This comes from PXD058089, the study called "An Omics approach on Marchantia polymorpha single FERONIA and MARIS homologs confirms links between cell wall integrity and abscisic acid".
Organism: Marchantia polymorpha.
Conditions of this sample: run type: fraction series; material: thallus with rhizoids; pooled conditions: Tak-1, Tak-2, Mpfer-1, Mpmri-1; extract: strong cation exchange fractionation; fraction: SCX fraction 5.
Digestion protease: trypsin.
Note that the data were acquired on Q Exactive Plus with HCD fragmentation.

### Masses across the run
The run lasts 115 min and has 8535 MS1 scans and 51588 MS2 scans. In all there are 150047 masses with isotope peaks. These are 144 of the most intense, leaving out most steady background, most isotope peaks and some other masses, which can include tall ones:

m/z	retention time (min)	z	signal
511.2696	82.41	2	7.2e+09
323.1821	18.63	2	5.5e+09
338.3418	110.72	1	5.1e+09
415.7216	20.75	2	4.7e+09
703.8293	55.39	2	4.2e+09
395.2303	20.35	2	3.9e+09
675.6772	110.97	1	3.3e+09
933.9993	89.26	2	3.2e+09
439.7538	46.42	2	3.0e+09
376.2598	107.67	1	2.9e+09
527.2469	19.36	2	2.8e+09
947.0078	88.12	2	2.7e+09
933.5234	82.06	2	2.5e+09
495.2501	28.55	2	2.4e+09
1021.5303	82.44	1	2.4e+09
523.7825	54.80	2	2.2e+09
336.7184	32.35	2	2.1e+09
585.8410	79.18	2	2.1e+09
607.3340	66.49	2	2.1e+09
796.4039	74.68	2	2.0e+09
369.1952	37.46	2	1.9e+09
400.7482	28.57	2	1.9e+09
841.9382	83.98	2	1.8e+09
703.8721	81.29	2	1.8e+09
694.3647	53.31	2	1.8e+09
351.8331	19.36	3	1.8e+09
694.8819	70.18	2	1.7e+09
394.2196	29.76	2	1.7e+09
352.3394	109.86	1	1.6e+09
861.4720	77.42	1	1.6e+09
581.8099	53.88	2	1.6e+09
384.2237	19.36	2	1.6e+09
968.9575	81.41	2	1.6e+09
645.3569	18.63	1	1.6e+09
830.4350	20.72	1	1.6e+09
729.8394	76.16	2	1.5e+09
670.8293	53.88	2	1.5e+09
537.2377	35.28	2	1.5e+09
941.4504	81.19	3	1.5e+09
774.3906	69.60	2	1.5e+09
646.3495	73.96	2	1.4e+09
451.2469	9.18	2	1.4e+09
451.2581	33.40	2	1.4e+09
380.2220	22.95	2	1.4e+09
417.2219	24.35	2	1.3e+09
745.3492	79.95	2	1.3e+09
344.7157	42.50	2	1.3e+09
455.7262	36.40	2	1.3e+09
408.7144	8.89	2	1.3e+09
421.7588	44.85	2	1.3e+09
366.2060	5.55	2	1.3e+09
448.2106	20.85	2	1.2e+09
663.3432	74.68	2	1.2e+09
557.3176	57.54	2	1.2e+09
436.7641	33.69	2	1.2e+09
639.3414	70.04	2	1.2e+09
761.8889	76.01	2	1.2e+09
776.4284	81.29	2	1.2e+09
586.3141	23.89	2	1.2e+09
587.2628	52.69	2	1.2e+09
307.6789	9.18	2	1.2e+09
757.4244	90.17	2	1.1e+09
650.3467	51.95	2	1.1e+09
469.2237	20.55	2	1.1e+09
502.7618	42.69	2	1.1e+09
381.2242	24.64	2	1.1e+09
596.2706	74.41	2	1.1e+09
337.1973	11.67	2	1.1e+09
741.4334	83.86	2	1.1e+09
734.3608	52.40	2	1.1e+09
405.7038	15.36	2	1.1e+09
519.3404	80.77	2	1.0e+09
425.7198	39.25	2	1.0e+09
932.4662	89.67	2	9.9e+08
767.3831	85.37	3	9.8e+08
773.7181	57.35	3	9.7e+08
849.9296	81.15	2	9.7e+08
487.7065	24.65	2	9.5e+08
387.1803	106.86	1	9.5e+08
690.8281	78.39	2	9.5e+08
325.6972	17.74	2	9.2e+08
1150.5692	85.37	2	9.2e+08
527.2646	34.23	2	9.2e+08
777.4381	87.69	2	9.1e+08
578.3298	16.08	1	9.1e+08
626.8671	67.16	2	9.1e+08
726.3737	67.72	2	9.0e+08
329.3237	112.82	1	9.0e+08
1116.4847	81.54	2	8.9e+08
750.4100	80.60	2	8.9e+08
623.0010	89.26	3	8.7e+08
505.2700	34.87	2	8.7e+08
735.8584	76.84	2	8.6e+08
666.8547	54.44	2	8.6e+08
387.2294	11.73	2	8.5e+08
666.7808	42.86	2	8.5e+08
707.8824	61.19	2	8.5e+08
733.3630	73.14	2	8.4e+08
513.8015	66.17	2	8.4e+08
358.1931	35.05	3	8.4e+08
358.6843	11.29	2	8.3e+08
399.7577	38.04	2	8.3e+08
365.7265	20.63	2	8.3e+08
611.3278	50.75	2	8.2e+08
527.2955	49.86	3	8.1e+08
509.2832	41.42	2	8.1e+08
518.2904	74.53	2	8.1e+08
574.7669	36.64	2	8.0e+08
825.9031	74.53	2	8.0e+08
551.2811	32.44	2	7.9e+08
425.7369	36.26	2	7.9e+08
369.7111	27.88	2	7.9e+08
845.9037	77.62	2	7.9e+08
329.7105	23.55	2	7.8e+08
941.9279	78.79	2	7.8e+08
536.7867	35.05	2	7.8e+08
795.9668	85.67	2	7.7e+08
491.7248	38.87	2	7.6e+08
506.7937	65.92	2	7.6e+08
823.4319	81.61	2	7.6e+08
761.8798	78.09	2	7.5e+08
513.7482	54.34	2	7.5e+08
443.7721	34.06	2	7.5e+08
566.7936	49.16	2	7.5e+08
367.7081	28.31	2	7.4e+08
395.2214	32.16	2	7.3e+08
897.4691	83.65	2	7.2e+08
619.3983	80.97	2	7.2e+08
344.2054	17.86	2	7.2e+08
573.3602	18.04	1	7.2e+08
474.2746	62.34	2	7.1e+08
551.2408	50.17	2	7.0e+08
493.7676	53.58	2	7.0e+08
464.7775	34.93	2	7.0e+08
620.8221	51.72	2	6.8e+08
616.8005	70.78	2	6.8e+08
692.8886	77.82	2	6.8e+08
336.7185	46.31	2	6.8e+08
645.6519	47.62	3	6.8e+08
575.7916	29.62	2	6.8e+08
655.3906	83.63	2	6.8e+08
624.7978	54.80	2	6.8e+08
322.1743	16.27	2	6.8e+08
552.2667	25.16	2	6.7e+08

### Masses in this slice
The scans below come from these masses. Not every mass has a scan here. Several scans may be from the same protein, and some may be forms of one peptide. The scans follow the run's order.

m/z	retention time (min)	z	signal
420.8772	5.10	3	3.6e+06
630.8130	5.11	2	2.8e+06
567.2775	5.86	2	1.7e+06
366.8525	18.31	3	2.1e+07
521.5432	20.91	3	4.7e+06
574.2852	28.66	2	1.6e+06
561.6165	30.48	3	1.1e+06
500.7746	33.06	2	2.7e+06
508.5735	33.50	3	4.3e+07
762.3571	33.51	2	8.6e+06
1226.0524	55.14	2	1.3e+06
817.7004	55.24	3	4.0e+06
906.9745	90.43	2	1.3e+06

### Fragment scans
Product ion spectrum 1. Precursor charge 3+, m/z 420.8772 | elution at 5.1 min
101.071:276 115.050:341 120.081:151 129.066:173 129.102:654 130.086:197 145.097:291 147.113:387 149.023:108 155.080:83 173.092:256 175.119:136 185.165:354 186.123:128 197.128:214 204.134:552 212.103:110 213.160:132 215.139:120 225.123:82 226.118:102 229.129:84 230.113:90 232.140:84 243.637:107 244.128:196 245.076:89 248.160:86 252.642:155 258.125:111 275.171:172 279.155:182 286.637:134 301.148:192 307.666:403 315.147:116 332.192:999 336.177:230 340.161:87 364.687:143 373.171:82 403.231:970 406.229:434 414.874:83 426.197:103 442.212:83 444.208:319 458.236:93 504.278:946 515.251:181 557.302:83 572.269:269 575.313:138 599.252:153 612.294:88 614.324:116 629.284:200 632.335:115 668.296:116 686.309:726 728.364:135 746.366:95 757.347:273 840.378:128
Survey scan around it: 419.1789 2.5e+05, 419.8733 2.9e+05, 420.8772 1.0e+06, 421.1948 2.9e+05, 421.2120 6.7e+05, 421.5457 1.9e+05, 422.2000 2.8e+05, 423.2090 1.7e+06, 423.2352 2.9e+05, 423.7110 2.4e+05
Assignments:
147.113 → y1+
204.134 → y2+
275.171 → y3+
332.192 → y4+
403.231 → y5+
504.278 → y6+
252.642 → y6++
575.313 → y7+
632.335 → y8+
244.128 → b2+
373.171 → b3+
444.208 → b4+
258.125 → b5++
572.269 → b6+
286.637 → b6++
629.284 → b7+
315.147 → b7++
686.309 → b8+
757.347 → b9+
129.102 → y1-H2O+
130.086 → y1-NH3+
186.123 → y2-H2O+
243.637 → y6-H2O++
557.302 → y7-H2O+
279.155 → y7-H2O++
614.324 → y8-H2O+
307.666 → y8-H2O++
336.177 → y9-H2O++
728.364 → y10-H2O+
364.687 → y10-H2O++
226.118 → b2-H2O+
426.197 → b4-H2O+
668.296 → b8-H2O+
840.378 → b10-H2O+
414.874 → p-H2O+++
101.071 → int AG-CO
115.050 → int GG
129.066 → int AG
145.097 → int AT-CO
155.080 → int AT-H2O
173.092 → int AT
212.103 → int GAT-H2O
230.113 → int GAT
245.076 → int DE
301.148 → int GATA
Best candidate: KDEAAGGGATAGAGK (confidence 0.99)
From: ABC transporter domain-containing protein (AXG93_4343s1270, A0A176VU79)

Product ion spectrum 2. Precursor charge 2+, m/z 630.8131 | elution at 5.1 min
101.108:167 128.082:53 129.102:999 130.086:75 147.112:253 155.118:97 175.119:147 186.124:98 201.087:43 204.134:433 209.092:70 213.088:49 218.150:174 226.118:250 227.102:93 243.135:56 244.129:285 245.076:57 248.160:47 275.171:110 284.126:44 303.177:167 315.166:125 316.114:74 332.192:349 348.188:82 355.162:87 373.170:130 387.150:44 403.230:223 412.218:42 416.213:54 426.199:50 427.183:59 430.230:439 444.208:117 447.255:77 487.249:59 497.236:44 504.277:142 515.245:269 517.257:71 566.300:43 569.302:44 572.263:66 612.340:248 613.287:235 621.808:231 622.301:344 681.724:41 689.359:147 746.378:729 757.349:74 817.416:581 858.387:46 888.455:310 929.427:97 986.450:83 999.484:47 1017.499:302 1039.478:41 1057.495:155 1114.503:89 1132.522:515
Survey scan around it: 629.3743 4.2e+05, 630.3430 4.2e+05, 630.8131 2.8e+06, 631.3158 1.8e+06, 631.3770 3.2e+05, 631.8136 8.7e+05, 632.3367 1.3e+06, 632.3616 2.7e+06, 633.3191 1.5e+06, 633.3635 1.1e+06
The same neutral mass as scan 1, at another charge and at about the same time. Shared peaks include that scan's b6+, b9+, y1+, y2+, y3+, y4+, y5+ and y6+.
Assignments:
147.112 → y1+
204.134 → y2+
275.171 → y3+
332.192 → y4+
403.230 → y5+
504.277 → y6+
689.359 → y9+
746.378 → y10+
817.416 → y11+
888.455 → y12+
1017.499 → y13+
1132.522 → y14+
244.129 → b2+
373.170 → b3+
444.208 → b4+
515.245 → b5+
572.263 → b6+
757.349 → b9+
858.387 → b10+
929.427 → b11+
986.450 → b12+
1057.495 → b13+
1114.503 → b14+
129.102 → y1-H2O+
130.086 → y1-NH3+
186.124 → y2-H2O+
315.166 → y4-NH3+
487.249 → y6-NH3+
999.484 → y13-H2O+
226.118 → b2-H2O+
227.102 → b2-NH3+
355.162 → b3-H2O+
426.199 → b4-H2O+
427.183 → b4-NH3+
497.236 → b5-H2O+
1039.478 → b13-H2O+
101.108 → a1+
416.213 → a4+
621.808 → p-H2O++
622.301 → p-NH3++
201.087 → int EA
245.076 → int DE
316.114 → int DEA
387.150 → int DEAA
Best candidate: KDEAAGGGATAGAGK (confidence 0.99)
From: ABC transporter domain-containing protein (AXG93_4343s1270, A0A176VU79)

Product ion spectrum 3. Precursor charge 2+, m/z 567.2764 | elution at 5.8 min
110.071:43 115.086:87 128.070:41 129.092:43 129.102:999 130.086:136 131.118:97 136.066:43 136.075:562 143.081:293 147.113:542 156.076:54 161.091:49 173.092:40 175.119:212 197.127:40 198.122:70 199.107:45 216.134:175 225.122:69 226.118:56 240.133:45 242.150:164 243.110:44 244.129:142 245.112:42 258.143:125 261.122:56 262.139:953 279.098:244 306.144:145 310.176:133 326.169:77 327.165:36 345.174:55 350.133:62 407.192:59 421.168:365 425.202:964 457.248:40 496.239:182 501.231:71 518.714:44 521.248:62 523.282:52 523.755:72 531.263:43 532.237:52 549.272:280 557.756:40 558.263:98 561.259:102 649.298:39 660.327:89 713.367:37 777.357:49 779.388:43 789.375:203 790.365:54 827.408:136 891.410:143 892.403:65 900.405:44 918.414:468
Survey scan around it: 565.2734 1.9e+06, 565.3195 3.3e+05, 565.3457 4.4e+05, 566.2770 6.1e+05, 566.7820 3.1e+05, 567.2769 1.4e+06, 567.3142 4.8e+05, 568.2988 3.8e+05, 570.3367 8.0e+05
Assignments:
175.119 → y1+
561.259 → y4+
660.327 → y5+
789.375 → y6+
918.414 → y7+
523.755 → y8++
216.134 → b2+
345.174 → b3+
900.405 → y7-H2O+
198.122 → b2-H2O+
199.107 → b2-NH3+
327.165 → b3-H2O+
558.263 → p-H2O++
Best candidate: SKEEVEQER (confidence 0.99)
From: Nucleolar complex protein 2 homolog (AXG93_3233s1090, A0A176WB25)

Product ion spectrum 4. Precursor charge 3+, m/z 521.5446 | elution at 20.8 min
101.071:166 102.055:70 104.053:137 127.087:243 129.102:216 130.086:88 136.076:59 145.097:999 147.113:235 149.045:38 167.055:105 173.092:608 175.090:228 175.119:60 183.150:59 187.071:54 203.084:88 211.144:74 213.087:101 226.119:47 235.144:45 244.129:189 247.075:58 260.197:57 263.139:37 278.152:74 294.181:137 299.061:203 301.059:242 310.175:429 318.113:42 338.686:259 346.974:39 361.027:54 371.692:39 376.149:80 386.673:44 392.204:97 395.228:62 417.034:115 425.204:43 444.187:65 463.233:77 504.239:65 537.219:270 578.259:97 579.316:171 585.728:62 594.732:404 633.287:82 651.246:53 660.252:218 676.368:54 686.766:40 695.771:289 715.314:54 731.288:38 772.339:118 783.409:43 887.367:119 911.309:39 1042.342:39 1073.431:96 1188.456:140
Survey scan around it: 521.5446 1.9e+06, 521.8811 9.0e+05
Assignments:
147.113 → y1+
278.152 → y2+
463.233 → y4+
578.259 → y5+
715.314 → y6+
772.339 → y7+
386.673 → y7++
887.367 → y8+
444.187 → y8++
1073.431 → y10+
537.219 → y10++
1188.456 → y11+
594.732 → y11++
660.252 → y12++
695.771 → y13++
731.288 → y14++
173.092 → b2+
244.129 → b3+
129.102 → y1-H2O+
130.086 → y1-NH3+
585.728 → y11-H2O++
651.246 → y12-H2O++
686.766 → y13-H2O++
226.119 → b3-H2O+
145.097 → a2+
175.090 → int AM-CO
187.071 → int GE
203.084 → int AM
247.075 → int MD
318.113 → int AMD
102.055 → imm(E)
104.053 → imm(M)
Best candidate: TAAMDGEDGHDANMK (confidence 0.99)
From: ABC transporter domain-containing protein (AXG93_4343s1270, A0A176VU79)

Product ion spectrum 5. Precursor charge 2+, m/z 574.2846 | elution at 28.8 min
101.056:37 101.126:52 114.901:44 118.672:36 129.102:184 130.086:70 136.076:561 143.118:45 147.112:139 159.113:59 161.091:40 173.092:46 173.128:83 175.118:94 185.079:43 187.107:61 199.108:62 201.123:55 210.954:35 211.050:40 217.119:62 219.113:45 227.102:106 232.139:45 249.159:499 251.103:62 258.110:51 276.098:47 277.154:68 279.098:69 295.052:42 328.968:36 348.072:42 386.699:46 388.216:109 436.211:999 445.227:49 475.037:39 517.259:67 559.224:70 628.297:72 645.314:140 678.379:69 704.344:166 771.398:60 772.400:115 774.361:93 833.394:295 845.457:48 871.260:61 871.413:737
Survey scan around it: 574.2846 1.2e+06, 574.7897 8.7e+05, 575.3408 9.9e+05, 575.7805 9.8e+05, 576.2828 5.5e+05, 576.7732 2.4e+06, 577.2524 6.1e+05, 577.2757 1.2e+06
Assignments:
147.112 → y1+
388.216 → y4+
517.259 → y5+
645.314 → y6+
774.361 → y7+
871.413 → y8+
436.211 → y8++
277.154 → b2+
129.102 → y1-H2O+
130.086 → y1-NH3+
217.119 → y2-NH3+
628.297 → y6-NH3+
249.159 → a2+
199.108 → int PE-CO
227.102 → int PE
258.110 → int EQ
136.076 → imm(Y)
Best candidate: LYPEQEGPSK (confidence 0.99)
From: ABC transporter domain-containing protein (AXG93_4343s1270, A0A176VU79)

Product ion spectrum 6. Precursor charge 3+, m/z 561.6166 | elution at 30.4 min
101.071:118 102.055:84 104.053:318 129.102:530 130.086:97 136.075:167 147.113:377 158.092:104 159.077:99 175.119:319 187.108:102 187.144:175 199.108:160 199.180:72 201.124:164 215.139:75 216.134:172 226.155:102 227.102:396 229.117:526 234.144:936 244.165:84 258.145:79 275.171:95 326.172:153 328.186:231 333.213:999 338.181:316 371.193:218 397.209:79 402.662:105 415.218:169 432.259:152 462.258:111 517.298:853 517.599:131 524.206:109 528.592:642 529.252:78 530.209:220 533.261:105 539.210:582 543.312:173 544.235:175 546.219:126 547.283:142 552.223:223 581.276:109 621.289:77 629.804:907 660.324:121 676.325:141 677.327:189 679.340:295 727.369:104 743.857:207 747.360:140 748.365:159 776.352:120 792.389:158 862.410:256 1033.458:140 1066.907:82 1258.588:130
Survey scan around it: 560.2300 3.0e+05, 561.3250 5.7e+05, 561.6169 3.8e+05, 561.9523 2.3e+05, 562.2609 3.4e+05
Assignments:
175.119 → y1+
533.261 → y4+
776.352 → y6+
1033.458 → y8+
581.276 → y9++
1258.588 → y10+
629.804 → y10++
679.340 → y11++
743.857 → y12++
792.389 → y13++
528.592 → y13+++
326.172 → b3+
158.092 → y1-NH3+
621.289 → y10-NH3++
101.071 → imm(Q)
102.055 → imm(E)
Best candidate: VPEVPKEQNEEQTR (confidence 0.99)
From: RING-type domain-containing protein (Mp_6g16430, A0AAF6BSQ3)

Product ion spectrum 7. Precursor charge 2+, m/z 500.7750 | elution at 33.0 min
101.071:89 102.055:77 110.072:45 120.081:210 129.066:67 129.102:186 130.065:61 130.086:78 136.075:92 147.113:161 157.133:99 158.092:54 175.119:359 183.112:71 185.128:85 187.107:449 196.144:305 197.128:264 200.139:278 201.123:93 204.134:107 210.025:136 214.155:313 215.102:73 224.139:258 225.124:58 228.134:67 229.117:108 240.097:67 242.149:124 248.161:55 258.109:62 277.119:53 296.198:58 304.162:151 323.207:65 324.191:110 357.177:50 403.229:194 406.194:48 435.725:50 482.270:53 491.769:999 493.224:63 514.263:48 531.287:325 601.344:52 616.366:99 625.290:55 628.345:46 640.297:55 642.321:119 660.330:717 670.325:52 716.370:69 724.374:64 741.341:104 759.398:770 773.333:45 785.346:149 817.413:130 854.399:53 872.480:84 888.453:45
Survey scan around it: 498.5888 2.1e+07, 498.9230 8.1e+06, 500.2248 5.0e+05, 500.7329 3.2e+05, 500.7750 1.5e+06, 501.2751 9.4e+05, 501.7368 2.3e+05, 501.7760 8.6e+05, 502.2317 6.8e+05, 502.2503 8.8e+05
Assignments:
175.119 → y1+
304.162 → y2+
403.229 → y3+
531.287 → y4+
660.330 → y5+
759.398 → y6+
872.480 → y7+
242.149 → b2+
158.092 → y1-NH3+
514.263 → y4-NH3+
642.321 → y5-H2O+
224.139 → b2-H2O+
225.124 → b2-NH3+
323.207 → b3-H2O+
324.191 → b3-NH3+
101.071 → a1+
214.155 → a2+
491.769 → p-H2O++
200.139 → int QV-CO
201.123 → int VE-CO
228.134 → int QV
229.117 → int VE
240.097 → int EQ-H2O
258.109 → int EQ
357.177 → int VEQ
102.055 → imm(E)
Best candidate: QLVEQVER (confidence 0.99)
From: Nucleolar complex protein 2 homolog (AXG93_3233s1090, A0A176WB25)
Likely also present: LATDLANQR/2 at m/z 501.27, with b2+ 185.128, y5+ 601.344, y6+ 716.370, y7+ 817.413, y8+ 888.453

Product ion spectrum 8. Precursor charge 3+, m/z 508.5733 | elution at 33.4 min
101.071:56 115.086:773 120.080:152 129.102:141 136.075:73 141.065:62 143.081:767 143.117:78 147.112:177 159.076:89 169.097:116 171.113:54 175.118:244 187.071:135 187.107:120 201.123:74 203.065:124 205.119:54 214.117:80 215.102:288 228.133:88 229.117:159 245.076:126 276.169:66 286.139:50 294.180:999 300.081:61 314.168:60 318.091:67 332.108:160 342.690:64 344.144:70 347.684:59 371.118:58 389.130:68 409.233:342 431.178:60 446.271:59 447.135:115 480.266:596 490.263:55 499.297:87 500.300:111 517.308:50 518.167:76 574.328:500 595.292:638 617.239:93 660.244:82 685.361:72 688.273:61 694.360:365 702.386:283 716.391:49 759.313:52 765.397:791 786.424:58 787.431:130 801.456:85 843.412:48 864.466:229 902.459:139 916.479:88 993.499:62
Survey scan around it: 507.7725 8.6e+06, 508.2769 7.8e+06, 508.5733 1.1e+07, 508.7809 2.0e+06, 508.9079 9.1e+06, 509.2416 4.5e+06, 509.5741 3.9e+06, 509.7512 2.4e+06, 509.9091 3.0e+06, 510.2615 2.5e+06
Assignments:
175.118 → y1+
409.233 → y3+
205.119 → y3++
480.266 → y4+
595.292 → y5+
694.360 → y6+
347.684 → y6++
765.397 → y7+
864.466 → y8+
993.499 → y9+
143.081 → b2+
214.117 → b3+
660.244 → b7+
759.313 → b8+
115.086 → a2+
143.117 → int VA-CO
159.076 → int AD-CO
169.097 → int AP
171.113 → int VA
187.071 → int AD
187.107 → int VD-CO
201.123 → int EV-CO
203.065 → int DS
215.102 → int VD
229.117 → int EV
245.076 → int DE
286.139 → int AVD
300.081 → int DSD-H2O
318.091 → int DSD
332.108 → int SDE
344.144 → int DEV
389.130 → int ADSD
431.178 → int SDEV
447.135 → int DSDE
Best candidate: AAADSDEVAVDAPHR (confidence 0.99)
From: ABC transporter domain-containing protein (AXG93_4343s1270, A0A176VU79)

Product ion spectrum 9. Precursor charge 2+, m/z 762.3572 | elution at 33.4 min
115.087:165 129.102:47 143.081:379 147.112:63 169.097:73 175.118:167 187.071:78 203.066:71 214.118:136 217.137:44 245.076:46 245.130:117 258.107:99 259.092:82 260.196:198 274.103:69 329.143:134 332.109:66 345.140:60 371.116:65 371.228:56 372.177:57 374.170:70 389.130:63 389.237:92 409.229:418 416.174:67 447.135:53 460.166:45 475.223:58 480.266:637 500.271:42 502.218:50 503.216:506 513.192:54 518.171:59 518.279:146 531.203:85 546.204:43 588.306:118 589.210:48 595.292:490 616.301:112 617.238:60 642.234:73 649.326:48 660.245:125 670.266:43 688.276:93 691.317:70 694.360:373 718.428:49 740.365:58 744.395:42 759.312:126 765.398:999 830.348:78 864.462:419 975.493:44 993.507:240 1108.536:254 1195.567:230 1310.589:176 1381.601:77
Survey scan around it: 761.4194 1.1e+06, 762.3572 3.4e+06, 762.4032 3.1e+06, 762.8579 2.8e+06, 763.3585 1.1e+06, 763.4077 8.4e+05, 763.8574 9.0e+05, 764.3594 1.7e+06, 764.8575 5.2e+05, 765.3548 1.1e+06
Same neutral mass as scan 8, in a different charge state and at about the same time. The peaks in common include scan 8's y1+, y3+, y4+, y5+, y6+, y7+, y8+ and y9+.
Assignments:
175.118 → y1+
409.229 → y3+
480.266 → y4+
595.292 → y5+
694.360 → y6+
765.398 → y7+
864.462 → y8+
993.507 → y9+
1108.536 → y10+
1195.567 → y11+
1310.589 → y12+
691.317 → y13++
143.081 → b2+
214.118 → b3+
329.143 → b4+
416.174 → b5+
531.203 → b6+
660.245 → b7+
759.312 → b8+
830.348 → b9+
975.493 → y9-H2O+
513.192 → b6-H2O+
642.234 → b7-H2O+
115.087 → a2+
169.097 → int AP
187.071 → int AD
203.066 → int DS
245.076 → int DE
258.107 → int AAD
274.103 → int ADS
332.109 → int SDE
345.140 → int AADS
389.130 → int ADSD
447.135 → int DSDE
Best candidate: AAADSDEVAVDAPHR (confidence 0.99)
From: ABC transporter domain-containing protein (AXG93_4343s1270, A0A176VU79)

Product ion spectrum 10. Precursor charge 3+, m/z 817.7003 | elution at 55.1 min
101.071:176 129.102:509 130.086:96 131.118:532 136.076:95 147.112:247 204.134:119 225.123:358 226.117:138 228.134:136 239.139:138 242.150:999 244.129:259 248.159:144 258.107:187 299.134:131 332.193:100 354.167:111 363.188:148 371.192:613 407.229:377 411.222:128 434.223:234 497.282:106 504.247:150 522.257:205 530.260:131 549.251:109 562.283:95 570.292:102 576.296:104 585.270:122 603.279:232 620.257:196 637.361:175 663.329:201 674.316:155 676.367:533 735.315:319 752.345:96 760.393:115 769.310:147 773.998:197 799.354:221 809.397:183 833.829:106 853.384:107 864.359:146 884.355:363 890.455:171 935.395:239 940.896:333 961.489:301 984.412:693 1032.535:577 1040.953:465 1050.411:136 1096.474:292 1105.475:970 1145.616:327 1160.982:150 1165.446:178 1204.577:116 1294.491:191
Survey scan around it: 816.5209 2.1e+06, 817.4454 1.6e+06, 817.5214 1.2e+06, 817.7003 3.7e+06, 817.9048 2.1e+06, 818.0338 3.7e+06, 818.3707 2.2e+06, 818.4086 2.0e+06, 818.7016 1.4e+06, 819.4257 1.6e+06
Assignments:
147.112 → y1+
363.188 → y3+
434.223 → y4+
549.251 → y5+
735.315 → y7+
864.359 → y8+
935.395 → y9+
1050.411 → y10+
1165.446 → y11+
1294.491 → y12+
769.310 → y14++
833.829 → y15++
884.355 → y16++
940.896 → y17++
984.412 → y18++
1040.953 → y19++
1105.475 → y20++
242.150 → b2+
371.192 → b3+
129.102 → y1-H2O+
130.086 → y1-NH3+
1096.474 → y20-H2O++
1160.982 → y21-NH3++
225.123 → b2-NH3+
354.167 → b3-NH3+
244.129 → int DK
258.107 → int QE
101.071 → imm(Q)
Best candidate: LQELSLTEDKEDDAEGEDASEK (confidence 0.99)
From: ABC transporter domain-containing protein (AXG93_4343s1270, A0A176VU79)

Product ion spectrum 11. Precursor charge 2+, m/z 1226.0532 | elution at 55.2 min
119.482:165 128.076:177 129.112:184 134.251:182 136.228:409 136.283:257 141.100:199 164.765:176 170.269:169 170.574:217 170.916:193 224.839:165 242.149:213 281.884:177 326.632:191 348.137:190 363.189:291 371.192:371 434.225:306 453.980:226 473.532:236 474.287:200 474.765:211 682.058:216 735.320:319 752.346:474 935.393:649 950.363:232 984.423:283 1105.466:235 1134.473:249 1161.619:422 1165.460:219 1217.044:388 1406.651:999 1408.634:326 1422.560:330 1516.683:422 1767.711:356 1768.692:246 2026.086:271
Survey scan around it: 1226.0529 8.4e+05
The same neutral mass as scan 10, in a different charge state and at about the same time. Shared peaks include that scan's b3+, y3+, y4+, y7+, y9+, y11+, y18++ and y20++.
Assignments:
363.189 → y3+
434.225 → y4+
735.320 → y7+
935.393 → y9+
1165.460 → y11+
1422.560 → y13+
1767.711 → y16+
984.423 → y18++
1105.466 → y20++
242.149 → b2+
371.192 → b3+
1516.683 → b13+
1217.044 → p-H2O++
Best candidate: LQELSLTEDKEDDAEGEDASEK (confidence 0.90)
From: ABC transporter domain-containing protein (AXG93_4343s1270, A0A176VU79)

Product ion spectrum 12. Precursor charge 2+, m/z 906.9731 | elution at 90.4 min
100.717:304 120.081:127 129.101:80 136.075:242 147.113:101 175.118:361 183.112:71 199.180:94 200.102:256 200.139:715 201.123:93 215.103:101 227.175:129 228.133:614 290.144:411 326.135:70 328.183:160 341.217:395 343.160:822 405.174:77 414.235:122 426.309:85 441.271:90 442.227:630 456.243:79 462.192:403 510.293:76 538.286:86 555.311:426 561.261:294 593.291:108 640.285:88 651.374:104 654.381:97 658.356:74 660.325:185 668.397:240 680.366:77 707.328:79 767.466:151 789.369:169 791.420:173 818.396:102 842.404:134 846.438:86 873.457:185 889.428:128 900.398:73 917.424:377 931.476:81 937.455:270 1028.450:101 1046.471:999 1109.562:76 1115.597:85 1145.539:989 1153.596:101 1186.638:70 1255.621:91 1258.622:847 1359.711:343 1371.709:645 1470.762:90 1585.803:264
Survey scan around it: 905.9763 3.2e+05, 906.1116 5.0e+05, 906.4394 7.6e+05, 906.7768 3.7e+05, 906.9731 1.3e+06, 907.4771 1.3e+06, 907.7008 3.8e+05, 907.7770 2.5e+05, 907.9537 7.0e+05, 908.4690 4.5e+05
Assignments:
175.118 → y1+
290.144 → y2+
405.174 → y3+
462.192 → y4+
561.261 → y5+
660.325 → y6+
789.369 → y7+
917.424 → y8+
1046.471 → y9+
1145.539 → y10+
1258.622 → y11+
1371.709 → y12+
1470.762 → y13+
1585.803 → y14+
228.133 → b2+
343.160 → b3+
442.227 → b4+
555.311 → b5+
668.397 → b6+
767.466 → b7+
1153.596 → b10+
900.398 → y8-NH3+
1028.450 → y9-H2O+
326.135 → b3-NH3+
538.286 → b5-NH3+
651.374 → b6-NH3+
200.139 → a2+
414.235 → a4+
215.103 → int DV
328.183 → int IDV
441.271 → int IDVL
456.243 → int QEVV
Best candidate: NIDVLLVEQEVVGDDR (confidence 0.99)
From: ABC transporter domain-containing protein (AXG93_4343s1270, A0A176VU79)
Likely also present: LLNIPITEVINPGYEK/2 at m/z 907.01, with y1+ 147.113, b2+ 227.175, b3+ 341.217, y5+ 593.291, y6+ 707.328, y12+ 1359.711

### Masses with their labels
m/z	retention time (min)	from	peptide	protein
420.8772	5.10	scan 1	KDEAAGGGATAGAGK	ABC transporter domain-containing protein (A0A176VU79)
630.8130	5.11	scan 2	KDEAAGGGATAGAGK	ABC transporter domain-containing protein (A0A176VU79)
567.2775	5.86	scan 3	SKEEVEQER	Nucleolar complex protein 2 homolog (A0A176WB25)
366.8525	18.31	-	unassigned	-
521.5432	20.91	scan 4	TAAMDGEDGHDANMK	ABC transporter domain-containing protein (A0A176VU79)
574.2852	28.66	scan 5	LYPEQEGPSK	ABC transporter domain-containing protein (A0A176VU79)
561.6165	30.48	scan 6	VPEVPKEQNEEQTR	RING-type domain-containing protein (A0AAF6BSQ3)
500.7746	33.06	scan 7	QLVEQVER	Nucleolar complex protein 2 homolog (A0A176WB25)
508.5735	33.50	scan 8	AAADSDEVAVDAPHR	ABC transporter domain-containing protein (A0A176VU79)
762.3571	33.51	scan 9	AAADSDEVAVDAPHR	ABC transporter domain-containing protein (A0A176VU79)
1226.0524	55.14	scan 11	LQELSLTEDKEDDAEGEDASEK	ABC transporter domain-containing protein (A0A176VU79)
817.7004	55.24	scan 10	LQELSLTEDKEDDAEGEDASEK	ABC transporter domain-containing protein (A0A176VU79)
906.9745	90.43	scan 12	NIDVLLVEQEVVGDDR	ABC transporter domain-containing protein (A0A176VU79)

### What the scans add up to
- Scans 1, 2, 4, 5, 8, 9, 10, 11 and 12: 6 peptides of ABC transporter domain-containing protein (AXG93_4343s1270, A0A176VU79). These scans cover residues 5-19, 156-170, 227-242, 265-286, 468-482 and 593-602 of its 725 residues.
- Scans 3 and 7: 2 peptides of Nucleolar complex protein 2 homolog (AXG93_3233s1090, A0A176WB25). These scans cover residues 573-580 and 703-711 of its 816 residues.